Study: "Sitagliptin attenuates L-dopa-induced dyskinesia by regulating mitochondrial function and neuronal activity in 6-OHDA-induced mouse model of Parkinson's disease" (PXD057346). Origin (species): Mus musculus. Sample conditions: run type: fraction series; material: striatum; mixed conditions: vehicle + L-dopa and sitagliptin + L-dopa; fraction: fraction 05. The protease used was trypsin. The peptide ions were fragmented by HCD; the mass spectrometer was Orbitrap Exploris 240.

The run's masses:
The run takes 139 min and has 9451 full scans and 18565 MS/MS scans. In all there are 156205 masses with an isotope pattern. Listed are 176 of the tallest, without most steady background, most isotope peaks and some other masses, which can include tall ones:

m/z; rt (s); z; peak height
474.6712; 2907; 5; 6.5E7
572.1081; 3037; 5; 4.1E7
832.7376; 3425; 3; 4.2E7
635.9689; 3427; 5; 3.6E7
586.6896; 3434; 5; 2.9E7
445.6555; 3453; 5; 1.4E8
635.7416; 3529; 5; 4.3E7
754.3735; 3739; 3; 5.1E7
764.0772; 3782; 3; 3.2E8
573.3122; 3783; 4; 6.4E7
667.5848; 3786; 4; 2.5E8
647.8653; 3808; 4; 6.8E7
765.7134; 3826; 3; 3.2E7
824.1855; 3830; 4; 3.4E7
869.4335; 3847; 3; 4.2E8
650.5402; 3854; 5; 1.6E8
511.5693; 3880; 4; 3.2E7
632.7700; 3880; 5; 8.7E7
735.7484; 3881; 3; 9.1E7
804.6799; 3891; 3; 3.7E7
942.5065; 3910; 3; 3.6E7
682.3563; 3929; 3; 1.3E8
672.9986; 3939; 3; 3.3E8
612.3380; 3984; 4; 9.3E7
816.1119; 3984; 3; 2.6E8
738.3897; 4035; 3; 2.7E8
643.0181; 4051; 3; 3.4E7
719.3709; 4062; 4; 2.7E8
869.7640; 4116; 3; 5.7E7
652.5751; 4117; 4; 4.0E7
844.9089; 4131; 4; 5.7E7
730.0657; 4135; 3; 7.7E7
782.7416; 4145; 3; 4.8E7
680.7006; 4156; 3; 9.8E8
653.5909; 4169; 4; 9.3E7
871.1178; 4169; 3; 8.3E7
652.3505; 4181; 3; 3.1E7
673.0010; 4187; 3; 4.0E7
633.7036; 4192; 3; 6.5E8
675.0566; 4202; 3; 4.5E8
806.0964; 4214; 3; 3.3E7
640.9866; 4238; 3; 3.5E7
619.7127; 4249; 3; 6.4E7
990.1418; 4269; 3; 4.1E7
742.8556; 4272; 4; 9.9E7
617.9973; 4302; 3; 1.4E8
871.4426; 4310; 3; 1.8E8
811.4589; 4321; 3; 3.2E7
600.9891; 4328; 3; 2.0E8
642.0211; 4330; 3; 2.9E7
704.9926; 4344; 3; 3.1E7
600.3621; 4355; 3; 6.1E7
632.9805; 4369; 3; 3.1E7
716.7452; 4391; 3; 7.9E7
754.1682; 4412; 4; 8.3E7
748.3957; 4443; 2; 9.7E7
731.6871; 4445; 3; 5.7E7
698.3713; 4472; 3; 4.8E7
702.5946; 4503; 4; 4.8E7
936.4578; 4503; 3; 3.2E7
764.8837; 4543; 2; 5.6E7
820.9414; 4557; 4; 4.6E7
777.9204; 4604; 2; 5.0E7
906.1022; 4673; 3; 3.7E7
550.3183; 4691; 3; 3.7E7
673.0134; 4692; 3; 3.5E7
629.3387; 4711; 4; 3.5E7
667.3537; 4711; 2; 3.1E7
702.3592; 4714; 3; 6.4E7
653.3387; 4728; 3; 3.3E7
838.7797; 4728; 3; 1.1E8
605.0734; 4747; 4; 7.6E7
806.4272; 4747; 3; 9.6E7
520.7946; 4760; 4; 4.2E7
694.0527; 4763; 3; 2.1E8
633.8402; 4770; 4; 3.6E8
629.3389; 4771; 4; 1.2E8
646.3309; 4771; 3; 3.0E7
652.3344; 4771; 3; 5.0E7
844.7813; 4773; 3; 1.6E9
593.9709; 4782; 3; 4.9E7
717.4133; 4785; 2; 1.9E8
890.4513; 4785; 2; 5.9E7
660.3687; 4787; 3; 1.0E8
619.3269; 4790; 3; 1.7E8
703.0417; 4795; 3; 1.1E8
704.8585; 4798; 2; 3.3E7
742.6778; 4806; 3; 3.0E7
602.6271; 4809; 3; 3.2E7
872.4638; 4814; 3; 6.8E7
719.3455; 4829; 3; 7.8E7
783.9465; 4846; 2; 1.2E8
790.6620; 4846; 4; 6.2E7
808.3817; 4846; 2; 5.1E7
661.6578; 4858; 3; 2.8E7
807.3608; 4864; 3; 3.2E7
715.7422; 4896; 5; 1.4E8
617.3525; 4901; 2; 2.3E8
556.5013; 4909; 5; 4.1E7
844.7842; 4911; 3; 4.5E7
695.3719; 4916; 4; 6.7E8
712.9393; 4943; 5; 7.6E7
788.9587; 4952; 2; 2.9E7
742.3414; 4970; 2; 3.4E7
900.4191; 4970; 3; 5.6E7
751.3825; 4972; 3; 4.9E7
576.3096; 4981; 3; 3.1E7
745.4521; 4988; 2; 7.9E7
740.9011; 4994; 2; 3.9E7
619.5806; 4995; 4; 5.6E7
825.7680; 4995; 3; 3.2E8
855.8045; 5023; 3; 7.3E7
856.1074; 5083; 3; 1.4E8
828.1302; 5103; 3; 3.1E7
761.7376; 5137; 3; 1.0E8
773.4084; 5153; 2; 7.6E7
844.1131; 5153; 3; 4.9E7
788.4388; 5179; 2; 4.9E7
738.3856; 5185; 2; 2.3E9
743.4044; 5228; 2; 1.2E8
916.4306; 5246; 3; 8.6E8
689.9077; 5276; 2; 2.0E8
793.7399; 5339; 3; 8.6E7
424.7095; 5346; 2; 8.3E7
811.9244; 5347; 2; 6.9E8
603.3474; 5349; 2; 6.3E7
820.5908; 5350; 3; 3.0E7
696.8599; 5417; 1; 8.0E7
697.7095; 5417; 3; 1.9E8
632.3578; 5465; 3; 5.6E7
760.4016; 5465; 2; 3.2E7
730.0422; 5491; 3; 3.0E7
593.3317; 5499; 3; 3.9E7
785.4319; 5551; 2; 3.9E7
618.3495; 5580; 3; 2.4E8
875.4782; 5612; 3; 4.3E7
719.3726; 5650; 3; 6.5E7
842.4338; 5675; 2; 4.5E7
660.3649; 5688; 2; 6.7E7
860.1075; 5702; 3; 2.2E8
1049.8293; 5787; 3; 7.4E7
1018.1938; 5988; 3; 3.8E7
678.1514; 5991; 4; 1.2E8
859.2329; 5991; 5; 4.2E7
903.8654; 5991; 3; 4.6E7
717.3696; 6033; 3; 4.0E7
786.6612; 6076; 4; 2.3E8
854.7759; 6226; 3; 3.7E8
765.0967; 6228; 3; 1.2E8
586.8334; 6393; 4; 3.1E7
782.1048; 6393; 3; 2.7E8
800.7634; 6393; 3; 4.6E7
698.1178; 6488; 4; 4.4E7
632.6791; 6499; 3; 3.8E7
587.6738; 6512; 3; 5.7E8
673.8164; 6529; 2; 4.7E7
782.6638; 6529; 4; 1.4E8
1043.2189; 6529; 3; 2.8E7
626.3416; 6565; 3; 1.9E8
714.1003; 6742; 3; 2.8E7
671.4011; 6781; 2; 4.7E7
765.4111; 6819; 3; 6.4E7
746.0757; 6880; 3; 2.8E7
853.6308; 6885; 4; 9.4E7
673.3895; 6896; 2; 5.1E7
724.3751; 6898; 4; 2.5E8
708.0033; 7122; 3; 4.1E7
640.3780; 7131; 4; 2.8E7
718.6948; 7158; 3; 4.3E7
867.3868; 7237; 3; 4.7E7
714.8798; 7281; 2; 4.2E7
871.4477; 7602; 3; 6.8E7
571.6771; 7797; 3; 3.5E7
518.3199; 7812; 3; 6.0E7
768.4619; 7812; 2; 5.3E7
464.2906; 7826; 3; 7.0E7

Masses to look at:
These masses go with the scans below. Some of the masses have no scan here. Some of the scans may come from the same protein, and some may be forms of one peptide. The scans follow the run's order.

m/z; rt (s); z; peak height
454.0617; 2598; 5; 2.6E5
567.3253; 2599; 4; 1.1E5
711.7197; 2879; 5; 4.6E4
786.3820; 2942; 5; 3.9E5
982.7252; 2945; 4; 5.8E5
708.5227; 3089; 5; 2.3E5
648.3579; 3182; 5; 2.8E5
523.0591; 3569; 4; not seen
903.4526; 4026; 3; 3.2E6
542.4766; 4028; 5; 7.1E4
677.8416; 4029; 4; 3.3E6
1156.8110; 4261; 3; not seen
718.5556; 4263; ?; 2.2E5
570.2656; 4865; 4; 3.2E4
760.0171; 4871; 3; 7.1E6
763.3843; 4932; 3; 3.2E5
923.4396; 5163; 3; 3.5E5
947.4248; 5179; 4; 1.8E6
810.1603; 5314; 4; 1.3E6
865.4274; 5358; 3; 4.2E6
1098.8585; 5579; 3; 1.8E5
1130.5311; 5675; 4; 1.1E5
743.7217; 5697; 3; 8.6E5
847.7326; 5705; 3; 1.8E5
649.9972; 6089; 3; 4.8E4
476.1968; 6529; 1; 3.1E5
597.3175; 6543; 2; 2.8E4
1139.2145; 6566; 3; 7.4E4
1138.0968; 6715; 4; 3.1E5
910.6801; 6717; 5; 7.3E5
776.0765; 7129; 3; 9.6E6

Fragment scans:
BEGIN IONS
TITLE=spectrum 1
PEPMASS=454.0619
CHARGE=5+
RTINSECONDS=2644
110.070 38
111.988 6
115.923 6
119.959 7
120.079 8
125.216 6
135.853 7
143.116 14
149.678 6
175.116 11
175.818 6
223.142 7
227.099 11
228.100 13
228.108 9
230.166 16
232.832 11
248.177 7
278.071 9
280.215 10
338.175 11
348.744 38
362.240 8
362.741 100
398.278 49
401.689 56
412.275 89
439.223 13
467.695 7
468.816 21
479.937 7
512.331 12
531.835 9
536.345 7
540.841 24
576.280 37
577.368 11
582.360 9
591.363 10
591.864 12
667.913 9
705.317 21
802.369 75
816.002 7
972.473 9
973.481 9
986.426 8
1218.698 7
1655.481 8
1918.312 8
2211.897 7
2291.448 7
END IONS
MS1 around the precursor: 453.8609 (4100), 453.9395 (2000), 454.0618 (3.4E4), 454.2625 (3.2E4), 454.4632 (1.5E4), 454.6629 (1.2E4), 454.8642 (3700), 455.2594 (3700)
Potential peptides:
1) [+229.1629]-K[+229.1629]HVLSGTLGIPEHTYR - very high
Peak annotations: y1 175.116 | y2 338.175 | y3 439.223 | y4 576.280 | y5 705.317 | y6 802.369 | y6²⁺ 401.689 | y8 972.473 | b2²⁺ 362.741 | b3²⁺ 412.275 | b4²⁺ 468.816 | b5²⁺ 512.331 | b6²⁺ 540.841 | b7²⁺ 591.363 | b6-H2O²⁺ 531.835 | b7-H2O²⁺ 582.360 | internal-PE 227.099 | Imm-H 110.070 | intact tag 230.166 | b7²⁺ iso1 591.864 | y8 iso1 973.481

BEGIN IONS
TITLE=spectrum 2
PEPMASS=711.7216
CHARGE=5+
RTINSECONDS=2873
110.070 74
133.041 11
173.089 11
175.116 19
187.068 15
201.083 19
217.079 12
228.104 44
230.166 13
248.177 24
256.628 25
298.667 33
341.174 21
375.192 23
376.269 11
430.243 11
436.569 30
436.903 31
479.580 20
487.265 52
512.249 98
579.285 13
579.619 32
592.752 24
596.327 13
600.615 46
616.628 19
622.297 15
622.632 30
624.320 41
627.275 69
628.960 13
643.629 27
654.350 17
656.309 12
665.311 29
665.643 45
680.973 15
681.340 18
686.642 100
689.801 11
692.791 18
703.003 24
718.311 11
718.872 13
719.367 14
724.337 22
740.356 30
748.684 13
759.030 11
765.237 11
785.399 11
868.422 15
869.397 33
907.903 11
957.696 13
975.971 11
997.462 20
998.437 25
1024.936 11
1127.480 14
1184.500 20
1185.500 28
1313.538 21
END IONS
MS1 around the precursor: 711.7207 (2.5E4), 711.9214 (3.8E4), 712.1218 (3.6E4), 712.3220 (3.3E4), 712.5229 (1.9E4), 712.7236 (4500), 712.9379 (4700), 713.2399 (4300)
Potential peptides:
1) [+229.1629]-EAGHGPGK[+229.1629]DEM[+15.9949]TDEELAEGEEEIDHAER - very high
Peak annotations: y1 175.116 | y3 375.192 | y4 512.249 | y4²⁺ 256.628 | y5 627.275 | y6 740.356 | y7 869.397 | y8 998.437 | y9 1127.480 | y10 1184.500 | y10²⁺ 592.752 | y11 1313.538 | y12²⁺ 692.791 | b2 430.243 | b3 487.265 | b4 624.320 | b5 681.340 | b5²⁺ 341.174 | b9²⁺ 654.350 | b9³⁺ 436.569 | b10²⁺ 718.872 | b10³⁺ 479.580 | b13³⁺ 600.615 | b14³⁺ 643.629 | b15³⁺ 686.642 | b16³⁺ 724.337 | a4 596.327 | internal-AE-CO 173.089 | internal-EG 187.068 | internal-AE 201.083 | internal-TD 217.079 | Imm-H 110.070 | intact tag 230.166 | b9³⁺ iso1 436.903 | y10 iso1 1185.500

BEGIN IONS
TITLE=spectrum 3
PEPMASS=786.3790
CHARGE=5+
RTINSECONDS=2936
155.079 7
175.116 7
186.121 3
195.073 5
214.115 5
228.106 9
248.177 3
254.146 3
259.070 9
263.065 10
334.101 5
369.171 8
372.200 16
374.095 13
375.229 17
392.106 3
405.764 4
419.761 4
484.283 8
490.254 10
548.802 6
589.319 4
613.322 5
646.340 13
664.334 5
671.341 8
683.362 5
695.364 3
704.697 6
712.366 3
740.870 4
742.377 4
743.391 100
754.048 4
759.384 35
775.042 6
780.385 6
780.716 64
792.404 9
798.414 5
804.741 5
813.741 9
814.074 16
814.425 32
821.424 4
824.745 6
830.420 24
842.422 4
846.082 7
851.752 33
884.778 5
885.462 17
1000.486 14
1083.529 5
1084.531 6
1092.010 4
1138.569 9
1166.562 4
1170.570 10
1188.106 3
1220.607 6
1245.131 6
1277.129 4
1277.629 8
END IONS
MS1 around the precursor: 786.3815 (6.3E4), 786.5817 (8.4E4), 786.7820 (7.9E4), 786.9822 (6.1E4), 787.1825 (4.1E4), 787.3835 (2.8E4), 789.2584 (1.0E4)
Potential peptides:
1) [+229.1629]-K[+229.1629]NHEEEM[+15.9949]NALRGQVGGDVNVEM[+15.9949]DAAPGVDLSR - very high
Peak annotations: y1 175.116 | y3 375.229 | y4 490.254 | y5 589.319 | y6 646.340 | y7 743.391 | y7²⁺ 372.200 | y8 814.425 | y9 885.462 | y10 1000.486 | b3²⁺ 419.761 | b4²⁺ 484.283 | b5²⁺ 548.802 | b6²⁺ 613.322 | b13³⁺ 671.341 | b16³⁺ 742.377 | b17²⁺ 1170.570 | b17³⁺ 780.716 | b18³⁺ 813.741 | b19²⁺ 1277.129 | b19³⁺ 851.752 | b20³⁺ 884.778 | y11-CH4SO 1083.529 | internal-PG 155.079 | internal-VN-CO 186.121 | internal-VN 214.115 | internal-PGV 254.146 | internal-M[+15.9949]D 263.065 | internal-M[+15.9949]DA 334.101 | internal-PGVD 369.171 | internal-EM[+15.9949]D-H2O 374.095 | internal-EM[+15.9949]D 392.106 | b18³⁺ iso1 814.074 | y11-CH4SO iso1 1084.531 | b19²⁺ iso1 1277.629

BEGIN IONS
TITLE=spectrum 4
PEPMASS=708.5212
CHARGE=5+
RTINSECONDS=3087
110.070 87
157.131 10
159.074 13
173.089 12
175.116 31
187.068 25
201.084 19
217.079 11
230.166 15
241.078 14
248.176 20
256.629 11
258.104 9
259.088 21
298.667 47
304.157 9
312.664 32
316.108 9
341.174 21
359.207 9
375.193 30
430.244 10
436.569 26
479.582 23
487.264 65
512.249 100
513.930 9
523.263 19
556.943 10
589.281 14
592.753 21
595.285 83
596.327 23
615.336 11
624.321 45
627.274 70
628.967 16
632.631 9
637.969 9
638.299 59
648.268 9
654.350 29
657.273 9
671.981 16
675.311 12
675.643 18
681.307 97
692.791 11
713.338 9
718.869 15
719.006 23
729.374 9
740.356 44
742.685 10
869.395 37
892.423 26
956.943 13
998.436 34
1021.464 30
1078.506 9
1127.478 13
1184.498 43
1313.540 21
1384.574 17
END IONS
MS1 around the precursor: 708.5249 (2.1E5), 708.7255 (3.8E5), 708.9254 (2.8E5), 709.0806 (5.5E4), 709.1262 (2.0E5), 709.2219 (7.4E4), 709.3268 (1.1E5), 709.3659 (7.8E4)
Compared with scan 2, this peptide measures about 16.00 Da lighter. Recurring here: that scan's y6, y7, y8, y9, y10, y10²⁺, y11 and y12²⁺. Moved by the same mass, divided by the ion's charge: that scan's b13³⁺ to 595.285, b14³⁺ to 638.299, b15³⁺ to 681.307, b16³⁺ to 719.006.
Potential peptides:
1) [+229.1629]-EAGHGPGK[+229.1629]DEMTDEELAEGEEEIDHAER - very high
Peak annotations: y1 175.116 | y2 304.157 | y3 375.193 | y4 512.249 | y4²⁺ 256.629 | y5 627.274 | y6 740.356 | y7 869.395 | y8 998.436 | y9 1127.478 | y10 1184.498 | y10²⁺ 592.753 | y11 1313.540 | y11²⁺ 657.273 | y12 1384.574 | y12²⁺ 692.791 | b1 359.207 | b2 430.244 | b3 487.264 | b4 624.321 | b4²⁺ 312.664 | b5²⁺ 341.174 | b9²⁺ 654.350 | b9³⁺ 436.569 | b10²⁺ 718.869 | b10³⁺ 479.582 | b11³⁺ 523.263 | b12³⁺ 556.943 | b13²⁺ 892.423 | b13³⁺ 595.285 | b14²⁺ 956.943 | b14³⁺ 638.299 | b15²⁺ 1021.464 | b15³⁺ 681.307 | b16³⁺ 719.006 | b17³⁺ 742.685 | y11-H2O²⁺ 648.268 | a4 596.327 | internal-EG-CO 159.074 | internal-AE-CO 173.089 | internal-EG 187.068 | internal-AE 201.084 | internal-TD 217.079 | internal-EE-H2O 241.078 | internal-AEG 258.104 | internal-EE 259.088 | internal-EGE 316.108 | Imm-H 110.070 | intact tag 230.166

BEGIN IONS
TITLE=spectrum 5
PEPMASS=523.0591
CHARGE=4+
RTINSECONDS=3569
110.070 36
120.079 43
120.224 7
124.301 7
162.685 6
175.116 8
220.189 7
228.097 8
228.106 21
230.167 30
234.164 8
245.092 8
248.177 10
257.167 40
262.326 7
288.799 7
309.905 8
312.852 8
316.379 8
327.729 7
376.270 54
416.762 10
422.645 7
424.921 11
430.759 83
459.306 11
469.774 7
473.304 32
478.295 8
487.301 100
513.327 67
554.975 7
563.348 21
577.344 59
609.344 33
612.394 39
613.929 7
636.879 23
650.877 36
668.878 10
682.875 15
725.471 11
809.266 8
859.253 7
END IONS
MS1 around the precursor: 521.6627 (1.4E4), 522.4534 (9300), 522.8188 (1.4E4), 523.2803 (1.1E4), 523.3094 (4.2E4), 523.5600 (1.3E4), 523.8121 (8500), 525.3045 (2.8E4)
Potential peptides:
1) [+229.1629]-DGTK[+229.1629]IPM[+15.9949]FIVHK[+229.1629] - very high
Peak annotations: y1 376.270 | y2 513.327 | y2²⁺ 257.167 | y3 612.394 | y4 725.471 | b4²⁺ 430.759 | b5²⁺ 487.301 | b7²⁺ 609.344 | b8²⁺ 682.875 | b5-H2O²⁺ 478.295 | internal-PM[+15.9949] 245.092 | internal-TK[+229.1629] 459.306 | Imm-H 110.070 | Imm-F 120.079 | intact tag 230.167

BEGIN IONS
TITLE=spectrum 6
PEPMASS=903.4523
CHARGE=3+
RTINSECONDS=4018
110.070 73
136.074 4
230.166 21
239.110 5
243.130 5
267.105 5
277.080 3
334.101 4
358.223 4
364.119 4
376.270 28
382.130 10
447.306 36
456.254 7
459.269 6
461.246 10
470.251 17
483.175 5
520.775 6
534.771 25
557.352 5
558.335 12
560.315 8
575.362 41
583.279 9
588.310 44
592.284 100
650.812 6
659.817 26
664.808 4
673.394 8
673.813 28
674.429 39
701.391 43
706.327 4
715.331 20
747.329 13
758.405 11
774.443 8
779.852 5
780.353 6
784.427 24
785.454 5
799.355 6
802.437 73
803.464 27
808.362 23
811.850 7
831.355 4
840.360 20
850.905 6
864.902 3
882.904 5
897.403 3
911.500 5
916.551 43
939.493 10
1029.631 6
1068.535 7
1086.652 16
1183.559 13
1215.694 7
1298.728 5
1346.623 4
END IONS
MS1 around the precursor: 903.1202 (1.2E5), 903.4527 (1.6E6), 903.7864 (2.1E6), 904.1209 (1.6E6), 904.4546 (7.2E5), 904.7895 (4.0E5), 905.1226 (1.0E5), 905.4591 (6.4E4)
Potential peptides:
1) [+229.1629]-GATELTHEDYM[+15.9949]EGILEVQAK[+229.1629] - very high
Peak annotations: y1 376.270 | y2 447.306 | y3 575.362 | y4 674.429 | y5 803.464 | y6 916.551 | y7 1029.631 | y8 1086.652 | y9 1215.694 | b2 358.223 | b3 459.269 | b4 588.310 | b5 701.391 | b6 802.437 | b7 939.493 | b7²⁺ 470.251 | b8 1068.535 | b8²⁺ 534.771 | b9 1183.559 | b9²⁺ 592.284 | b10 1346.623 | b10²⁺ 673.813 | b11²⁺ 747.329 | b12²⁺ 811.850 | b13²⁺ 840.360 | y3-H2O 557.352 | y3-NH3 558.335 | y5-H2O 785.454 | y10-CH4SO 1298.728 | b6-H2O 784.427 | b7-H2O²⁺ 461.246 | b9-H2O²⁺ 583.279 | b10-H2O²⁺ 664.808 | b13-H2O²⁺ 831.355 | a4 560.315 | a5 673.394 | a6 774.443 | a7 911.500 | internal-TH 239.110 | internal-EL 243.130 | internal-HE 267.105 | internal-M[+15.9949]E 277.080 | internal-M[+15.9949]EG 334.101 | internal-HED-H2O 364.119 | internal-HED 382.130 | internal-THED 483.175 | Imm-H 110.070 | Imm-Y 136.074 | intact tag 230.166

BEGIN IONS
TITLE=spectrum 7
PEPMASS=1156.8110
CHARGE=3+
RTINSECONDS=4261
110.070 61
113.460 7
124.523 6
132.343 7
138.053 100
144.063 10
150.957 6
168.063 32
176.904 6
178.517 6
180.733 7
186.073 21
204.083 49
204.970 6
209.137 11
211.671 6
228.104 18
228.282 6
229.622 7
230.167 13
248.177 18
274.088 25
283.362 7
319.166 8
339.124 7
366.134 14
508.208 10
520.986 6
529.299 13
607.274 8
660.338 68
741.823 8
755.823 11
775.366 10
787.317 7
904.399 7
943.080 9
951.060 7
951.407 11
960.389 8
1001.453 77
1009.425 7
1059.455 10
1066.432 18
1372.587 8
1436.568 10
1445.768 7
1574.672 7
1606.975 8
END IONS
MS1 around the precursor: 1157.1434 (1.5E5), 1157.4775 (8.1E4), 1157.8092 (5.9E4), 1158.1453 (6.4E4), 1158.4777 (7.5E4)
Potential peptides:
1) [+229.1629]-C[+57.0215]M[+15.9949]QNTADGPSEHVEDYLC[+57.0215]DPEDMPLGSR - high
Peak annotations: y3 319.166 | y5 529.299 | y6 660.338 | y7 775.366 | y8 904.399 | y9 1001.453 | b6 951.407 | b7 1066.432 | b11 1436.568 | b12²⁺ 787.317 | b8-CH4SO 1059.455 | Imm-H 110.070 | intact tag 230.167

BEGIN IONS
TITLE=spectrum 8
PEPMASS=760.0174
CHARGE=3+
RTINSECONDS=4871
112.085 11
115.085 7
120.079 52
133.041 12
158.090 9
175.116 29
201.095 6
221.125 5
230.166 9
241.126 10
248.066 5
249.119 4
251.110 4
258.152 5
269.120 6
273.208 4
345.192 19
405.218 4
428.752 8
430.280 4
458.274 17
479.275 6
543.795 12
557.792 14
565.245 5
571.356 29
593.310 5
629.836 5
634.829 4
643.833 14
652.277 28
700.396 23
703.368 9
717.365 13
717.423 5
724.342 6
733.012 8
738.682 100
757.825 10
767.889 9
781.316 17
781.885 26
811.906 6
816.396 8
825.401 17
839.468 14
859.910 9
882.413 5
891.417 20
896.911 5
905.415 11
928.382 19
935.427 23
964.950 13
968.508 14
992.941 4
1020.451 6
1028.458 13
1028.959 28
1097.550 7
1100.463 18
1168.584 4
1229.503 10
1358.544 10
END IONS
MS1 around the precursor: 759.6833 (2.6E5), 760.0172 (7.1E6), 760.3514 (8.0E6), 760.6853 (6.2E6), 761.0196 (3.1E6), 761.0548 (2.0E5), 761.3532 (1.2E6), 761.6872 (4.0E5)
Potential peptides:
1) [+229.1629]-DLLEREEATFESC[+57.0215]FM[+15.9949]R - very high
Peak annotations: y1 175.116 | b1 345.192 | b2 458.274 | b3 571.356 | b4 700.396 | b5²⁺ 428.752 | b7²⁺ 557.792 | b8²⁺ 593.310 | b9²⁺ 643.833 | b10²⁺ 717.365 | b11²⁺ 781.885 | b12²⁺ 825.401 | b13²⁺ 905.415 | y1-NH3 158.090 | y2-CH4SO 258.152 | y3-CH4SO 405.218 | y4-CH4SO 565.245 | y5-CH4SO 652.277 | y7-CH4SO 928.382 | y9-CH4SO 1100.463 | y10-CH4SO 1229.503 | y11-CH4SO 1358.544 | y12-NH3²⁺ 781.316 | b5-NH3 839.468 | b6-NH3 968.508 | b7-NH3 1097.550 | b8-NH3 1168.584 | b9-H2O²⁺ 634.829 | b12-H2O²⁺ 816.396 | b13-NH3²⁺ 896.911 | a2 430.280 | precursor-CH4SO³⁺ 738.682 | internal-TF-CO 221.125 | internal-SC[+57.0215] 248.066 | internal-TF 249.119 | Imm-R-NH3 112.085 | Imm-F 120.079 | Imm-C(cam) 133.041 | intact tag 230.166

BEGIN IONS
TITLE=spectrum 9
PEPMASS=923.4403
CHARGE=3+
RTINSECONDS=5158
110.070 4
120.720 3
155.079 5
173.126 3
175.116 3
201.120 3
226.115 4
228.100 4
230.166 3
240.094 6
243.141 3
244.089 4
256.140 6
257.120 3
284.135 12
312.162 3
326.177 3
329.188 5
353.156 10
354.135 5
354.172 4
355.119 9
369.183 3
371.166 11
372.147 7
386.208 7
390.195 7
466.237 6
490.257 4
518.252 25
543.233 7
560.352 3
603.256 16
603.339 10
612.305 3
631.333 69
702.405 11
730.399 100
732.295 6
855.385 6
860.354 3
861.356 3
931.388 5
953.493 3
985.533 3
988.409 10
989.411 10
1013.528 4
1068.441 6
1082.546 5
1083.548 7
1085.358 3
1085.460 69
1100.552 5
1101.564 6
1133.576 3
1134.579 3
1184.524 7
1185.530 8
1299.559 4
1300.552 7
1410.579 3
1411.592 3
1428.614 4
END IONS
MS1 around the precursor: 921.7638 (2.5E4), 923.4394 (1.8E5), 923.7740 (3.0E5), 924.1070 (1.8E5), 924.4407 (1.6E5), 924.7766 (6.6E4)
Potential peptides:
1) [+229.1629]-C[+57.0215]QLVPWSIQQDVPGAQEGC[+57.0215]GPGR - very high
Peak annotations: y1 175.116 | y3 329.188 | y4 386.208 | y6 603.256 | y7 732.295 | y8 860.354 | y9 931.388 | y10 988.409 | y11 1085.460 | y11²⁺ 543.233 | y12 1184.524 | y13 1299.559 | b1 390.195 | b2 518.252 | b3 631.333 | b4 730.399 | b6 1013.528 | b7 1100.552 | y3-NH3 312.162 | y4-NH3 369.183 | y11-NH3 1068.441 | y14-NH3 1410.579 | b7-H2O 1082.546 | a2 490.257 | a3 603.339 | a4 702.405 | a6 985.533 | internal-PG 155.079 | internal-SI-CO 173.126 | internal-SI 201.120 | internal-PGA 226.115 | internal-QD 244.089 | internal-PW-CO 256.140 | internal-QQ 257.120 | internal-PW 284.135 | internal-PWS-H2O 353.156 | internal-PGAQ 354.172 | internal-PWS 371.166 | internal-QQD 372.147 | internal-PWSIQ 612.305 | intact tag 230.166 | y8 iso1 861.356 | y10 iso1 989.411 | b7-H2O iso1 1083.548 | b7 iso1 1101.564 | y12 iso1 1185.530 | y13 iso1 1300.552 | y14-NH3 iso1 1411.592

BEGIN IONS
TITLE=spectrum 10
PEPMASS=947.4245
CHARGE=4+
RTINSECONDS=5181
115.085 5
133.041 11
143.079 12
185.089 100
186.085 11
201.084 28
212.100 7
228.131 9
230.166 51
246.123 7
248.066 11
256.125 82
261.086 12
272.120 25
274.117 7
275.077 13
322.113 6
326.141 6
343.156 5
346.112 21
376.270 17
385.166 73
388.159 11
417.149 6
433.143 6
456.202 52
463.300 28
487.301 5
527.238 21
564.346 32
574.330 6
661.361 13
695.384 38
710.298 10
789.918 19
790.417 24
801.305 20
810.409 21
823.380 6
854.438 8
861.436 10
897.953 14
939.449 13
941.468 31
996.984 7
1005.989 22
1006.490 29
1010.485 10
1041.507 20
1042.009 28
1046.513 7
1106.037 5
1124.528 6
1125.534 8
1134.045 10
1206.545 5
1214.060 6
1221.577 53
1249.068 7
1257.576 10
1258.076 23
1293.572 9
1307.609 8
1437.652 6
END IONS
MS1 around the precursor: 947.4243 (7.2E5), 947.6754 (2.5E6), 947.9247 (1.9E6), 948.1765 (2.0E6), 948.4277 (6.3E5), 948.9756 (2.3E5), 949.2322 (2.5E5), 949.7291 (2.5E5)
Potential peptides:
1) [+42.0106]-AAAEAANC[+57.0215]IMEVSC[+57.0215]GQAESSEK[+229.1629]PNAEDMTSK[+229.1629] - very high
Peak annotations: y1 376.270 | y2 463.300 | y3 564.346 | y4 695.384 | y5 810.409 | y6 939.449 | y7 1010.485 | y8 1124.528 | y9 1221.577 | y10²⁺ 789.918 | y11²⁺ 854.438 | y12²⁺ 897.953 | y13²⁺ 941.468 | y14²⁺ 1005.989 | y15²⁺ 1041.507 | y17²⁺ 1134.045 | y18²⁺ 1214.060 | y19²⁺ 1257.576 | b2 185.089 | b3 256.125 | b4 385.166 | b5 456.202 | b6 527.238 | b8 801.305 | y14-H2O²⁺ 996.984 | y17-NH3²⁺ 1125.534 | y19-NH3²⁺ 1249.068 | a3 228.131 | internal-AA-CO 115.085 | internal-AA 143.079 | internal-AN 186.085 | internal-AE 201.084 | internal-PN 212.100 | internal-C[+57.0215]I-CO 246.123 | internal-SC[+57.0215] 248.066 | internal-ME 261.086 | internal-AAE 272.120 | internal-C[+57.0215]I 274.117 | internal-NC[+57.0215] 275.077 | internal-AAEA 343.156 | internal-ANC[+57.0215] 346.112 | internal-NC[+57.0215]I 388.159 | internal-AANC[+57.0215] 417.149 | internal-SC[+57.0215]GQ 433.143 | internal-EK[+229.1629] 487.301 | internal-SEK[+229.1629] 574.330 | internal-SSEK[+229.1629] 661.361 | Imm-C(cam) 133.041 | intact tag 230.166 | y10²⁺ iso1 790.417 | y14²⁺ iso1 1006.490 | y15²⁺ iso1 1042.009 | y19²⁺ iso1 1258.076

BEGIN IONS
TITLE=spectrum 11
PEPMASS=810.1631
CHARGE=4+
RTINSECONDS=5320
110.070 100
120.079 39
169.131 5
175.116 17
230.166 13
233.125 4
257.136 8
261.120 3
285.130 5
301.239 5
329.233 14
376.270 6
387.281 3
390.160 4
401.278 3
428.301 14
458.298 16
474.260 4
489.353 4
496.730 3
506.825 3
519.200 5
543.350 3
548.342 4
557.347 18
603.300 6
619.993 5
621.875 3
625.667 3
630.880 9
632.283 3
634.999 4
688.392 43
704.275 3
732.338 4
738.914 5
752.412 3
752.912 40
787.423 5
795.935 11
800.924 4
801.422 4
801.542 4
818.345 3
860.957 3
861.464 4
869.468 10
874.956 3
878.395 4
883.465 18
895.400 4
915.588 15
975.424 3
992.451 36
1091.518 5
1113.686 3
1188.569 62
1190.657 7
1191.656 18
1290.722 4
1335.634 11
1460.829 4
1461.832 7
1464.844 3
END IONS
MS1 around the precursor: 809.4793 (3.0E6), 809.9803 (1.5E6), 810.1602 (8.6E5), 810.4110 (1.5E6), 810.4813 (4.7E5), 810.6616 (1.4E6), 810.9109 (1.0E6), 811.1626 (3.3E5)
Potential peptides:
1) [+229.1629]-K[+229.1629]TLNPTFDENFHFPVPYEELADR - very high
Peak annotations: y1 175.116 | y4 474.260 | y5 603.300 | y6 732.338 | y7 895.400 | y8 992.451 | y8²⁺ 496.730 | y9 1091.518 | y10 1188.569 | y11 1335.634 | b3 801.542 | b3²⁺ 401.278 | b4 915.588 | b4²⁺ 458.298 | b5²⁺ 506.825 | b6 1113.686 | b6²⁺ 557.347 | b7²⁺ 630.880 | b8²⁺ 688.392 | b9²⁺ 752.912 | b11²⁺ 883.465 | b12³⁺ 634.999 | y8-NH3 975.424 | b6-H2O²⁺ 548.342 | b7-H2O²⁺ 621.875 | b10-H2O²⁺ 800.924 | b10-NH3²⁺ 801.422 | b11-NH3²⁺ 874.956 | internal-PY-CO 233.125 | internal-FH-CO 257.136 | internal-PY 261.120 | internal-FH 285.130 | internal-PYE 390.160 | internal-PYEE 519.200 | internal-PYEEL 632.283 | internal-PTFDEN 704.275 | Imm-H 110.070 | Imm-F 120.079 | intact tag 230.166

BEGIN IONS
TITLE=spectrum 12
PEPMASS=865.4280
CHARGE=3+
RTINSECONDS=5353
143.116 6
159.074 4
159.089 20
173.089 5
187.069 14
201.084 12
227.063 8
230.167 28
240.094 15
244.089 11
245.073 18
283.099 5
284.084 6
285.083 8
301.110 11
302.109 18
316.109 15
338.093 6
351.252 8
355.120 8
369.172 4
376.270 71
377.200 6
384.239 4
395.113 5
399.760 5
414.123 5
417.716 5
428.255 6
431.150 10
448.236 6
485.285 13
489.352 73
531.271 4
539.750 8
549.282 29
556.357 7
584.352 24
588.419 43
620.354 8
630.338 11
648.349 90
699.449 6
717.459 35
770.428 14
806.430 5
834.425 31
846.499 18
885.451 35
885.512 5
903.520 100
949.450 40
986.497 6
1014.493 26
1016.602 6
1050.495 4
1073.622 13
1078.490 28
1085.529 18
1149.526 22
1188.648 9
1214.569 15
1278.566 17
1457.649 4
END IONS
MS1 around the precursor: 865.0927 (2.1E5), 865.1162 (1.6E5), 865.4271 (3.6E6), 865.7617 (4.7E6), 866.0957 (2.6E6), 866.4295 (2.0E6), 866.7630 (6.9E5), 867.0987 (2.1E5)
Potential peptides:
1) [+229.1629]-M[+15.9949]ATVWDEAEQDGIGEEVLK[+229.1629] - very high
Peak annotations: y1 376.270 | y2 489.352 | y3 588.419 | y4 717.459 | y5 846.499 | y6 903.520 | y7 1016.602 | y8 1073.622 | y9 1188.648 | b1 377.200 | b2 448.236 | b3 549.282 | b4 648.349 | b5 834.425 | b6 949.450 | b7 1078.490 | b8 1149.526 | b9 1278.566 | y4-H2O 699.449 | y6-H2O 885.512 | y16-H2O²⁺ 1014.493 | b2-CH4SO 384.239 | b3-CH4SO 485.285 | b3-H2O 531.271 | b4-CH4SO 584.352 | b4-H2O 630.338 | b5-CH4SO 770.428 | b6-CH4SO 885.451 | b8-CH4SO 1085.529 | b9-CH4SO 1214.569 | b11-CH4SO 1457.649 | a4 620.354 | a5 806.430 | a7 1050.495 | internal-GE-CO 159.074 | internal-AT 173.089 | internal-GE 187.069 | internal-EA 201.084 | internal-DE-H2O 227.063 | internal-QD 244.089 | internal-DE 245.073 | internal-QDG 301.110 | internal-WD 302.109 | internal-DEA 316.109 | internal-WDE 431.150 | Imm-W 159.089 | intact tag 230.167

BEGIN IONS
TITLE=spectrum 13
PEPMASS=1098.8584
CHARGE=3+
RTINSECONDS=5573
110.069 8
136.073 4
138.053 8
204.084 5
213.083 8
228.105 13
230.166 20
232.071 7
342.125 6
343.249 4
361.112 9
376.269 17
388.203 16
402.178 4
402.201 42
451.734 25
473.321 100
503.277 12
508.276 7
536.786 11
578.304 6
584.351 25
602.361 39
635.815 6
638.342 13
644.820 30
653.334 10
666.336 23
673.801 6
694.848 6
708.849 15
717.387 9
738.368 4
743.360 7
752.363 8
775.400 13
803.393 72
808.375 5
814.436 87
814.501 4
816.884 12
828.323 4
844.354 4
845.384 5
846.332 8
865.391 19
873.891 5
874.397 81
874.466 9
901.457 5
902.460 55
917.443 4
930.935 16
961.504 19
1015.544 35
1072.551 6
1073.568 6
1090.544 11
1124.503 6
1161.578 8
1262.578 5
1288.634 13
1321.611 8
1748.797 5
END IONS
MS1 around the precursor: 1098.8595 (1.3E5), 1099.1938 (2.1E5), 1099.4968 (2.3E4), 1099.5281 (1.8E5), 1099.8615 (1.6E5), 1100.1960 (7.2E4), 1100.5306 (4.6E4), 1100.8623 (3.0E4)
Potential peptides:
1) [+229.1629]-LC[+57.0215]YHVLGTDQSEDILC[+57.0215]AEFPDEPK[+229.1629] - very high
Peak annotations: y1 376.269 | y2 473.321 | y3 602.361 | y4 717.387 | y5 814.436 | y6 961.504 | y7 1090.544 | y8 1161.578 | y9 1321.611 | b1 343.249 | b2 503.277 | b3 666.336 | b4 803.393 | b4²⁺ 402.201 | b5 902.460 | b5²⁺ 451.734 | b6 1015.544 | b6²⁺ 508.276 | b7²⁺ 536.786 | b9 1288.634 | b9²⁺ 644.820 | b10²⁺ 708.849 | b11²⁺ 752.363 | b12²⁺ 816.884 | b13²⁺ 874.397 | b14²⁺ 930.935 | y3-H2O 584.351 | b8-H2O²⁺ 578.304 | b9-H2O²⁺ 635.815 | b11-H2O²⁺ 743.360 | b12-NH3²⁺ 808.375 | b13-H2O²⁺ 865.391 | a3 638.342 | a4 775.400 | a5 874.466 | internal-PD 213.083 | internal-C[+57.0215]A 232.071 | internal-PDE 342.125 | internal-C[+57.0215]AE 361.112 | Imm-H 110.069 | Imm-Y 136.073 | intact tag 230.166

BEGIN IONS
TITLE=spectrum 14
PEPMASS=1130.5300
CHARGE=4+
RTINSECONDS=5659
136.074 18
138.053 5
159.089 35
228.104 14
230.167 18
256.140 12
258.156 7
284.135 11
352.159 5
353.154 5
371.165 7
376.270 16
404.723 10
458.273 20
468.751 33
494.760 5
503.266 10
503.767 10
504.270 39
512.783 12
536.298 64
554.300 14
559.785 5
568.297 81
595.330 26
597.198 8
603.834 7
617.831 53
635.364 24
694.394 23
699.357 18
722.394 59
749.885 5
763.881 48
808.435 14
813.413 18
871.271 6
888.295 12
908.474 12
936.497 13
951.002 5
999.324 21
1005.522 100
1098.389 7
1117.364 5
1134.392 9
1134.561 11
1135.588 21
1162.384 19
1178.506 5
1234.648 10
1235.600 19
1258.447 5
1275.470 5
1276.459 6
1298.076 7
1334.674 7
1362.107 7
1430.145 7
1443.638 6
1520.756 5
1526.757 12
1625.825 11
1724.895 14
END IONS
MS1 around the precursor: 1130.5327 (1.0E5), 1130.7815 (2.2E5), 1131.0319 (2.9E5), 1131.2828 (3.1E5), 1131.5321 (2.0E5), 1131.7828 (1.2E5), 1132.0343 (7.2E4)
Potential peptides:
1) [+229.1629]-LDHVNQAQVYEVVPC[+57.0215]HSDC[+57.0215]NQYIWVTEPWSVC[+57.0215]K[+229.1629] - very high
Peak annotations: y1 376.270 | y2 536.298 | y3 635.364 | y4 722.394 | y5 908.474 | y6 1005.522 | y6²⁺ 503.266 | y7 1134.561 | y8 1235.600 | y9 1334.674 | y10 1520.756 | b2 458.273 | b3 595.330 | b4 694.394 | b5 808.435 | b5²⁺ 404.723 | b6 936.497 | b6²⁺ 468.751 | b7²⁺ 504.270 | b8 1135.588 | b8²⁺ 568.297 | b9 1234.648 | b9²⁺ 617.831 | b10²⁺ 699.357 | b11 1526.757 | b11²⁺ 763.881 | b12 1625.825 | b12²⁺ 813.413 | b13 1724.895 | b20²⁺ 1298.076 | b21²⁺ 1362.107 | b22²⁺ 1443.638 | b8-NH3²⁺ 559.785 | internal-PW-CO 256.140 | internal-PW 284.135 | internal-PWS-H2O 353.154 | internal-PWS 371.165 | internal-PC[+57.0215]HSD 597.198 | Imm-Y 136.074 | Imm-W 159.089 | intact tag 230.167 | y6²⁺ iso1 503.767

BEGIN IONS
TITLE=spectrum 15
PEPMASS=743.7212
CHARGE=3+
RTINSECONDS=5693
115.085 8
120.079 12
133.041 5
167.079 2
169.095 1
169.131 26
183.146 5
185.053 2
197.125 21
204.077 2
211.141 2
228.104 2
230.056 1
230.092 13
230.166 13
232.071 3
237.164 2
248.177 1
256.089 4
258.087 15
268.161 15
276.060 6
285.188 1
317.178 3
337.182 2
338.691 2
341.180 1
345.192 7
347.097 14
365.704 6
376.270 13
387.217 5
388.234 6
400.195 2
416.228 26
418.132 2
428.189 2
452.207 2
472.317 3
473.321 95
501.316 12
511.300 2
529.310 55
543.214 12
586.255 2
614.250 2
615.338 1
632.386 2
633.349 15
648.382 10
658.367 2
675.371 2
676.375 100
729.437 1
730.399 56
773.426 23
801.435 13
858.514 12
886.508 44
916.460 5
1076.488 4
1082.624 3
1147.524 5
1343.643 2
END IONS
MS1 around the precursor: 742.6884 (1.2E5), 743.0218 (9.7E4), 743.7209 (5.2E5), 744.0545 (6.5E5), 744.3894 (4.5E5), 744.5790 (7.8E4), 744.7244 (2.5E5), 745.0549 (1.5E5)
Potential peptides:
1) [+229.1629]-DAIFPIPVAC[+57.0215]DAPC[+57.0215]PK[+229.1629] - very high
Peak annotations: y1 376.270 | y2 473.321 | y2²⁺ 237.164 | y3 633.349 | y3²⁺ 317.178 | y4 730.399 | y4²⁺ 365.704 | y5 801.435 | y6 916.460 | y7 1076.488 | y8 1147.524 | y10 1343.643 | b1 345.192 | b2 416.228 | b3 529.310 | b4 676.375 | b5 773.426 | b6 886.508 | b8 1082.624 | y3-H2O 615.338 | b3-H2O 511.300 | b4-H2O 658.367 | a2 388.234 | a3 501.316 | a4 648.382 | a6 858.514 | internal-AP 169.095 | internal-PV-CO 169.131 | internal-PI-CO 183.146 | internal-PV 197.125 | internal-AC[+57.0215]-CO 204.077 | internal-PI 211.141 | internal-PC[+57.0215]-CO 230.092 | internal-AC[+57.0215] 232.071 | internal-PC[+57.0215] 258.087 | internal-PVA 268.161 | internal-C[+57.0215]D 276.060 | internal-AC[+57.0215]D 347.097 | internal-AC[+57.0215]DA 418.132 | internal-PVAC[+57.0215] 428.189 | internal-PVAC[+57.0215]D 543.214 | internal-PVAC[+57.0215]DA 614.250 | Imm-F 120.079 | Imm-C(cam) 133.041 | intact tag 230.166

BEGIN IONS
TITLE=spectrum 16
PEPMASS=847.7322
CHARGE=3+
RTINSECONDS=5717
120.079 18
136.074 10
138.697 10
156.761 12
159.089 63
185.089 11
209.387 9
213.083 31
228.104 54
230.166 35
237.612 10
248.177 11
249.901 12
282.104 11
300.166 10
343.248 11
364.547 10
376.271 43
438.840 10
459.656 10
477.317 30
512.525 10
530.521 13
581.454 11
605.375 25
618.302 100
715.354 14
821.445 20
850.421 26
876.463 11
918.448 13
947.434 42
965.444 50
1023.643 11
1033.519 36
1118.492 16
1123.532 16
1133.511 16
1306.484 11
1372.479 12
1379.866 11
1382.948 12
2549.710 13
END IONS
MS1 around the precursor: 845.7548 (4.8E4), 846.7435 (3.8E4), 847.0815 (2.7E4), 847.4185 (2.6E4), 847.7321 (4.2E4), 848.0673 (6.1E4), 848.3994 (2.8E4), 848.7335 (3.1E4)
Potential peptides:
1) [+229.1629]-IC[+57.0215]DPYSWLEDPDSEQTK[+229.1629] - very high
Peak annotations: y1 376.271 | y2 477.317 | y3 605.375 | y5 821.445 | y7 1033.519 | b1 343.248 | b3 618.302 | b4 715.354 | b6 965.444 | b6-H2O 947.434 | b7-H2O 1133.511 | internal-DP-CO 185.089 | internal-DP 213.083 | internal-WL 300.166 | Imm-Y 136.074 | Imm-W 159.089 | intact tag 230.166

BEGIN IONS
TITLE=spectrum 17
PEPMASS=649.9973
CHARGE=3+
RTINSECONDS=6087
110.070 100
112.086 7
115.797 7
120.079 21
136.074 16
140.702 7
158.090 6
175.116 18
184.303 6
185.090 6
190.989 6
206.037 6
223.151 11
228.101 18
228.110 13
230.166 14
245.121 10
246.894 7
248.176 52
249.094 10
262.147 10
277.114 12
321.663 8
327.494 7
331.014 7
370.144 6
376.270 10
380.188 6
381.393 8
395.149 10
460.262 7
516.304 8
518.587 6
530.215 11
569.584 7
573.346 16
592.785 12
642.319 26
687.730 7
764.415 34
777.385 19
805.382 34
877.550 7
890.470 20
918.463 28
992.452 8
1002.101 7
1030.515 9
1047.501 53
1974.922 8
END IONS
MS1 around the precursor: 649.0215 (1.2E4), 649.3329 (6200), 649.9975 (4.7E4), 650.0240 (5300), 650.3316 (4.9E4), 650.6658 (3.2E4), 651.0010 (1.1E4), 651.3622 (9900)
Potential peptides:
1) [+229.1629]-DN[-17.0265]LSYIEHIFEISR - moderate
Peak annotations: y1 175.116 | y2 262.147 | y6 764.415 | y8 1030.515 | b4 642.319 | b5 805.382 | b6 918.463 | b7 1047.501 | b8²⁺ 592.785 | y1-NH3 158.090 | y2-NH3 245.121 | a5 777.385 | a6 890.470 | internal-FE 277.114 | internal-IEH 380.188 | Imm-H 110.070 | Imm-R-NH3 112.086 | Imm-F 120.079 | Imm-Y 136.074 | intact tag 230.166

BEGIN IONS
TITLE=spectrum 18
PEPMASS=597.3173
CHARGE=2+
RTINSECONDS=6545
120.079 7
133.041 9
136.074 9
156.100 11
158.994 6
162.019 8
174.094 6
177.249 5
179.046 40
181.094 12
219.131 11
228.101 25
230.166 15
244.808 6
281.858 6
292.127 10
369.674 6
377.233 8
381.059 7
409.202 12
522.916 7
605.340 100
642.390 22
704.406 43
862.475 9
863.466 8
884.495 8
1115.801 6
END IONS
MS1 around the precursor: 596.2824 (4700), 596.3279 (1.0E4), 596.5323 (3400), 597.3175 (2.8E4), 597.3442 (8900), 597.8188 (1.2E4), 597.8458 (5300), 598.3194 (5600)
Potential peptides:
1) [+229.1629]-FIDVPTLC[+57.0215] - very high
Peak annotations: y1 179.046 | y2 292.127 | b1 377.233 | b3 605.340 | b4 704.406 | b6-H2O 884.495 | Imm-F 120.079 | Imm-C(cam) 133.041 | intact tag 230.166

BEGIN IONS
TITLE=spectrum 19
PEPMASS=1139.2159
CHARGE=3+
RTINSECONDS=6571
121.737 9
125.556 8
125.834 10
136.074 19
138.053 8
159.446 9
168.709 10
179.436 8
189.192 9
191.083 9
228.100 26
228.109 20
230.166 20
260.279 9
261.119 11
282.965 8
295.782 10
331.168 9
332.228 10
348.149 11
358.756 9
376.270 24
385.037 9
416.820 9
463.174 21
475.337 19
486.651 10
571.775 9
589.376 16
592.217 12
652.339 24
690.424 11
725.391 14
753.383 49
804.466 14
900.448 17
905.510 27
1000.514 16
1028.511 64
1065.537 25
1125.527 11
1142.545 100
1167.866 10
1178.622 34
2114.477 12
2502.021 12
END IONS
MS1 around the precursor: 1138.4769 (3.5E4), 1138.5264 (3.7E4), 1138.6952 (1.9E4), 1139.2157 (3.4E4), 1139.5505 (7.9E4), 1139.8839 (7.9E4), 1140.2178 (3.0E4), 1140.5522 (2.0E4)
Potential peptides:
1) [+229.1629]-TSSFTFQNPYSDEIEYVIC[+57.0215]TNTNVK[+229.1629] - high
Peak annotations: y1 376.270 | y2 475.337 | y3 589.376 | y4 690.424 | y5 804.466 | y6 905.510 | y7 1065.537 | y8 1178.622 | b4 652.339 | b5 753.383 | b6 900.448 | b7 1028.511 | b8 1142.545 | b8-NH3 1125.527 | a5 725.391 | a7 1000.514 | internal-PY 261.119 | internal-PYS 348.149 | internal-PYSD 463.174 | internal-PYSDE 592.217 | Imm-Y 136.074 | intact tag 230.166

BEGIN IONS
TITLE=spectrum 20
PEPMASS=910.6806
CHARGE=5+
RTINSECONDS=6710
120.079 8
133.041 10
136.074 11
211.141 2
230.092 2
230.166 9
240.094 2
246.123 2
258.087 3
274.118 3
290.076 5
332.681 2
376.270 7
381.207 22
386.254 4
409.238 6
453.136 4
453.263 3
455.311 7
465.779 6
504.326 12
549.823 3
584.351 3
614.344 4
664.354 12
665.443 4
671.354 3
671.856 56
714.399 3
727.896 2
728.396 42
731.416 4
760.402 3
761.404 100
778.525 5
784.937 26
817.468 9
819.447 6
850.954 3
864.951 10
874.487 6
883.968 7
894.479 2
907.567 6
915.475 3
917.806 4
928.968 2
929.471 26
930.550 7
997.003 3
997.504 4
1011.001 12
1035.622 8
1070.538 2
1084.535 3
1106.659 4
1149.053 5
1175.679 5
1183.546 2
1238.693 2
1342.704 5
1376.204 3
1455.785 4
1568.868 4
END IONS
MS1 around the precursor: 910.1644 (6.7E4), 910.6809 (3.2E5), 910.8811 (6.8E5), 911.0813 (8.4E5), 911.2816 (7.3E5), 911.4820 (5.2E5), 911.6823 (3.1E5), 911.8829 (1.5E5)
Potential peptides:
1) [+229.1629]-DK[+229.1629]DIPAEDIIC[+57.0215]EYFEPK[+229.1629]PLLEQAC[+57.0215]LIPC[+57.0215]QK[+229.1629] - very high
Peak annotations: y1 376.270 | y2 504.326 | y3 664.354 | y3²⁺ 332.681 | y4 761.404 | y4²⁺ 381.207 | y5 874.487 | b3 817.468 | b3²⁺ 409.238 | b4 930.550 | b4²⁺ 465.779 | b6²⁺ 549.823 | b7²⁺ 614.344 | b8 1342.704 | b8²⁺ 671.856 | b9 1455.785 | b9²⁺ 728.396 | b10 1568.868 | b10²⁺ 784.937 | b11²⁺ 864.951 | b12²⁺ 929.471 | b13²⁺ 1011.001 | b14²⁺ 1084.535 | b15²⁺ 1149.053 | b17²⁺ 1376.204 | b17³⁺ 917.806 | internal-IP 211.141 | internal-PC[+57.0215]-CO 230.092 | internal-IC[+57.0215]-CO 246.123 | internal-PC[+57.0215] 258.087 | internal-IC[+57.0215] 274.118 | internal-C[+57.0215]E 290.076 | internal-C[+57.0215]EY 453.136 | internal-PLLE 453.263 | internal-PK[+229.1629] 455.311 | internal-EPK[+229.1629] 584.351 | internal-PK[+229.1629]PL 665.443 | internal-FEPK[+229.1629] 731.416 | internal-PK[+229.1629]PLL 778.525 | internal-PK[+229.1629]PLLE 907.567 | Imm-F 120.079 | Imm-C(cam) 133.041 | Imm-Y 136.074 | intact tag 230.166

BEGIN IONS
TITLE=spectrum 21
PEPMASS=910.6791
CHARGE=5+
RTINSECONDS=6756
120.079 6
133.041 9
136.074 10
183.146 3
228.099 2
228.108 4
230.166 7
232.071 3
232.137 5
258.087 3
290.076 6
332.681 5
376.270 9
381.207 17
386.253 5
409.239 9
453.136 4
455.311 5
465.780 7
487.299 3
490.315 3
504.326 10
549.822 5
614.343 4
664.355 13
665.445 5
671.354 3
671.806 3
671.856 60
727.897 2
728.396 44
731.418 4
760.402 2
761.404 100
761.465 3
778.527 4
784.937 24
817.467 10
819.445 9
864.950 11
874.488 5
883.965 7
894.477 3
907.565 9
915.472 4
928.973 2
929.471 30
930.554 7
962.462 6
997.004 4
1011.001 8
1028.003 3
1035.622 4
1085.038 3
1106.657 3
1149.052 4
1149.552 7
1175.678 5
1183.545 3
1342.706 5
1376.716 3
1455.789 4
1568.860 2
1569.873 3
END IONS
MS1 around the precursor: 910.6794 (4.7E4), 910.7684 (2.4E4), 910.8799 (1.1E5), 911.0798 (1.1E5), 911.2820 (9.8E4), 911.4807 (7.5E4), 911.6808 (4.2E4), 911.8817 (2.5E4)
The same precursor as scan 20. Shared peaks include scan 20's b15²⁺, y1, y2, y3, y3²⁺, y4, y4²⁺ and y5.
Potential peptides:
1) [+229.1629]-DK[+229.1629]DIPAEDIIC[+57.0215]EYFEPK[+229.1629]PLLEQAC[+57.0215]LIPC[+57.0215]QK[+229.1629] - very high
Peak annotations: y1 376.270 | y2 504.326 | y3 664.355 | y3²⁺ 332.681 | y4 761.404 | y4²⁺ 381.207 | y5 874.488 | b3 817.467 | b3²⁺ 409.239 | b4 930.554 | b4²⁺ 465.780 | b6²⁺ 549.822 | b7²⁺ 614.343 | b8 1342.706 | b8²⁺ 671.856 | b9 1455.789 | b9²⁺ 728.396 | b10 1568.860 | b10²⁺ 784.937 | b11²⁺ 864.950 | b12²⁺ 929.471 | b13²⁺ 1011.001 | b15²⁺ 1149.052 | y2-NH3 487.299 | internal-AC[+57.0215] 232.071 | internal-PC[+57.0215] 258.087 | internal-C[+57.0215]E 290.076 | internal-C[+57.0215]EY 453.136 | internal-PK[+229.1629] 455.311 | internal-PK[+229.1629]PL 665.445 | internal-FEPK[+229.1629] 731.418 | internal-PK[+229.1629]PLL 778.527 | internal-PK[+229.1629]PLLE 907.565 | Imm-F 120.079 | Imm-C(cam) 133.041 | Imm-Y 136.074 | intact tag 230.166 | b15²⁺ iso1 1149.552 | b10 iso1 1569.873

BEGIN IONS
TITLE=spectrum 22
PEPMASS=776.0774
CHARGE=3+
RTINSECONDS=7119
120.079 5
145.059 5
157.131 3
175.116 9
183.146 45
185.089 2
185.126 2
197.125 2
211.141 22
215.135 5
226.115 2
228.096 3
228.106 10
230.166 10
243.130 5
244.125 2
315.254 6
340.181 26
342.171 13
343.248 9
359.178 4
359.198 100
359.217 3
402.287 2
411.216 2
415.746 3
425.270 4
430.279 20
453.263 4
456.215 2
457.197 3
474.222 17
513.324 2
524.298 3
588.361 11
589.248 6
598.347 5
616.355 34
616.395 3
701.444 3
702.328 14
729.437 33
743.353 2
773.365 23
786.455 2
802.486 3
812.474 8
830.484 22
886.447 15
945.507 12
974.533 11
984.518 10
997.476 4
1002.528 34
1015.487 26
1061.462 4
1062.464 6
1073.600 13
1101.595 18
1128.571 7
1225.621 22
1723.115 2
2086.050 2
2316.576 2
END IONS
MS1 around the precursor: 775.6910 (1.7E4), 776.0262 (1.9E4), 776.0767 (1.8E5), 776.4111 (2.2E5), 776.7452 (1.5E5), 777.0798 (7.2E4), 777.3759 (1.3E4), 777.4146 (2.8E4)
Potential peptides:
1) [+229.1629]-ISWLTN[+0.9840]GVPIEIALDDPSR - very high
Peak annotations: y1 175.116 | y3 359.198 | y4 474.222 | y5 589.248 | y6 702.328 | y7 773.365 | y8 886.447 | y9 1015.487 | y10 1128.571 | y11 1225.621 | b1 343.248 | b2 430.279 | b3 616.355 | b4 729.437 | b5 830.484 | b6 945.507 | b7 1002.528 | b8 1101.595 | y3-NH3 342.171 | y4-H2O 456.215 | y4-NH3 457.197 | y9-H2O 997.476 | b3-H2O 598.347 | b5-H2O 812.474 | b7-H2O 984.518 | a1 315.254 | a2 402.287 | a3 588.361 | a4 701.444 | a5 802.486 | a7 974.533 | a8 1073.600 | internal-IA-CO 157.131 | internal-PI-CO 183.146 | internal-PS 185.089 | internal-IA 185.126 | internal-VP 197.125 | internal-PI 211.141 | internal-LT 215.135 | internal-IE 243.130 | internal-PIE 340.181 | internal-PIEI 453.263 | internal-PIEIA 524.298 | intact tag 230.166

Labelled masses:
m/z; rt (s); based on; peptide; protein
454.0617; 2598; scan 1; [+229.1629]-K[+229.1629]HVLSGTLGIPEHTYR; Thy1
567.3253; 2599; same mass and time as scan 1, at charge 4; [+229.1629]-K[+229.1629]HVLSGTLGIPEHTYR; Thy1
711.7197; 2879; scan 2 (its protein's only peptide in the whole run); [+229.1629]-EAGHGPGK[+229.1629]DEM[+15.9949]TDEELAEGEEEIDHAER; Atp2b3 (rests on one peptide)
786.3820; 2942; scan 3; [+229.1629]-K[+229.1629]NHEEEM[+15.9949]NALRGQVGGDVNVEM[+15.9949]DAAPGVDLSR; KRT14 of Homo sapiens (or a close relative), a contaminant
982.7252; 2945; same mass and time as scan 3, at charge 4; [+229.1629]-K[+229.1629]NHEEEM[+15.9949]NALRGQVGGDVNVEM[+15.9949]DAAPGVDLSR; KRT14 of Homo sapiens (or a close relative), a contaminant
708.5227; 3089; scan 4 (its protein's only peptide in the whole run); [+229.1629]-EAGHGPGK[+229.1629]DEMTDEELAEGEEEIDHAER; Atp2b3 (rests on one peptide)
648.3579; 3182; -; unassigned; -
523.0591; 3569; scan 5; [+229.1629]-DGTK[+229.1629]IPM[+15.9949]FIVHK[+229.1629]; Prep
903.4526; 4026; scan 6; [+229.1629]-GATELTHEDYM[+15.9949]EGILEVQAK[+229.1629]; Psmc3
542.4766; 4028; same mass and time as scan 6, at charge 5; [+229.1629]-GATELTHEDYM[+15.9949]EGILEVQAK[+229.1629]; Psmc3
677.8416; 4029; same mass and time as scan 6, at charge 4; [+229.1629]-GATELTHEDYM[+15.9949]EGILEVQAK[+229.1629]; Psmc3
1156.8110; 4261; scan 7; [+229.1629]-C[+57.0215]M[+15.9949]QNTADGPSEHVEDYLC[+57.0215]DPEDMPLGSR; Thsd7a
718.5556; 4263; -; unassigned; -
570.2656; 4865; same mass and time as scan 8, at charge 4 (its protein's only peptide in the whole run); [+229.1629]-DLLEREEATFESC[+57.0215]FM[+15.9949]R; Syt12 (rests on one peptide)
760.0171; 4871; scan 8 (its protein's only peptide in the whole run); [+229.1629]-DLLEREEATFESC[+57.0215]FM[+15.9949]R; Syt12 (rests on one peptide)
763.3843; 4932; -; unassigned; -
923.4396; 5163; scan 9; [+229.1629]-C[+57.0215]QLVPWSIQQDVPGAQEGC[+57.0215]GPGR; Thsd7a
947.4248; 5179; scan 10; [+42.0106]-AAAEAANC[+57.0215]IMEVSC[+57.0215]GQAESSEK[+229.1629]PNAEDMTSK[+229.1629]; Prmt1 (or a close relative)
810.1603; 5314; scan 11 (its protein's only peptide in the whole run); [+229.1629]-K[+229.1629]TLNPTFDENFHFPVPYEELADR; Syt6 (rests on one peptide)
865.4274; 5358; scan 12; [+229.1629]-M[+15.9949]ATVWDEAEQDGIGEEVLK[+229.1629]; Psmc3
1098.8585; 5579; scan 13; [+229.1629]-LC[+57.0215]YHVLGTDQSEDILC[+57.0215]AEFPDEPK[+229.1629]; Prep
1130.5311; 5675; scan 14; [+229.1629]-LDHVNQAQVYEVVPC[+57.0215]HSDC[+57.0215]NQYIWVTEPWSVC[+57.0215]K[+229.1629]; Thsd7a
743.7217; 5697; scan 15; [+229.1629]-DAIFPIPVAC[+57.0215]DAPC[+57.0215]PK[+229.1629]; Thsd7a
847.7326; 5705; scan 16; [+229.1629]-IC[+57.0215]DPYSWLEDPDSEQTK[+229.1629]; Prep
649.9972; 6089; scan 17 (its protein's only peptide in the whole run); [+229.1629]-DN[-17.0265]LSYIEHIFEISR (uncertain); Pea15, if the peptide is right (rests on one peptide)
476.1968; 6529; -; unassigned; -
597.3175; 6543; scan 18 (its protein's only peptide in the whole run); [+229.1629]-FIDVPTLC[+57.0215]; Mpi (rests on one peptide)
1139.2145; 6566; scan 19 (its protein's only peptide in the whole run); [+229.1629]-TSSFTFQNPYSDEIEYVIC[+57.0215]TNTNVK[+229.1629]; Arnt2 (rests on one peptide)
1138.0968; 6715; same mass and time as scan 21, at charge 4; [+229.1629]-DK[+229.1629]DIPAEDIIC[+57.0215]EYFEPK[+229.1629]PLLEQAC[+57.0215]LIPC[+57.0215]QK[+229.1629]; Thsd7a
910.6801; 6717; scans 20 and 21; [+229.1629]-DK[+229.1629]DIPAEDIIC[+57.0215]EYFEPK[+229.1629]PLLEQAC[+57.0215]LIPC[+57.0215]QK[+229.1629]; Thsd7a
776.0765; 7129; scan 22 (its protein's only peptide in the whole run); [+229.1629]-ISWLTN[+0.9840]GVPIEIALDDPSR; Nrcam (rests on one peptide)

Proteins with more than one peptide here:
- Scans 5, 13 and 16: 3 peptides of Prolyl endopeptidase (Prep, Q9QUR6). These scans cover residues 24-40, 210-233 and 446-457 of its 710 residues.
- Scans 6 and 12: 2 peptides of 26S proteasome regulatory subunit 6A (Psmc3, O88685). These scans cover residues 20-38 and 414-433 of its 442 residues.
- Scans 7, 9, 14, 15, 20 and 21: 5 peptides of Thrombospondin type-1 domain-containing protein 7A (Thsd7a, Q69ZU6). These scans cover residues 153-182, 607-622, 832-854, 1065-1097 and 1118-1145 of its 1645 residues.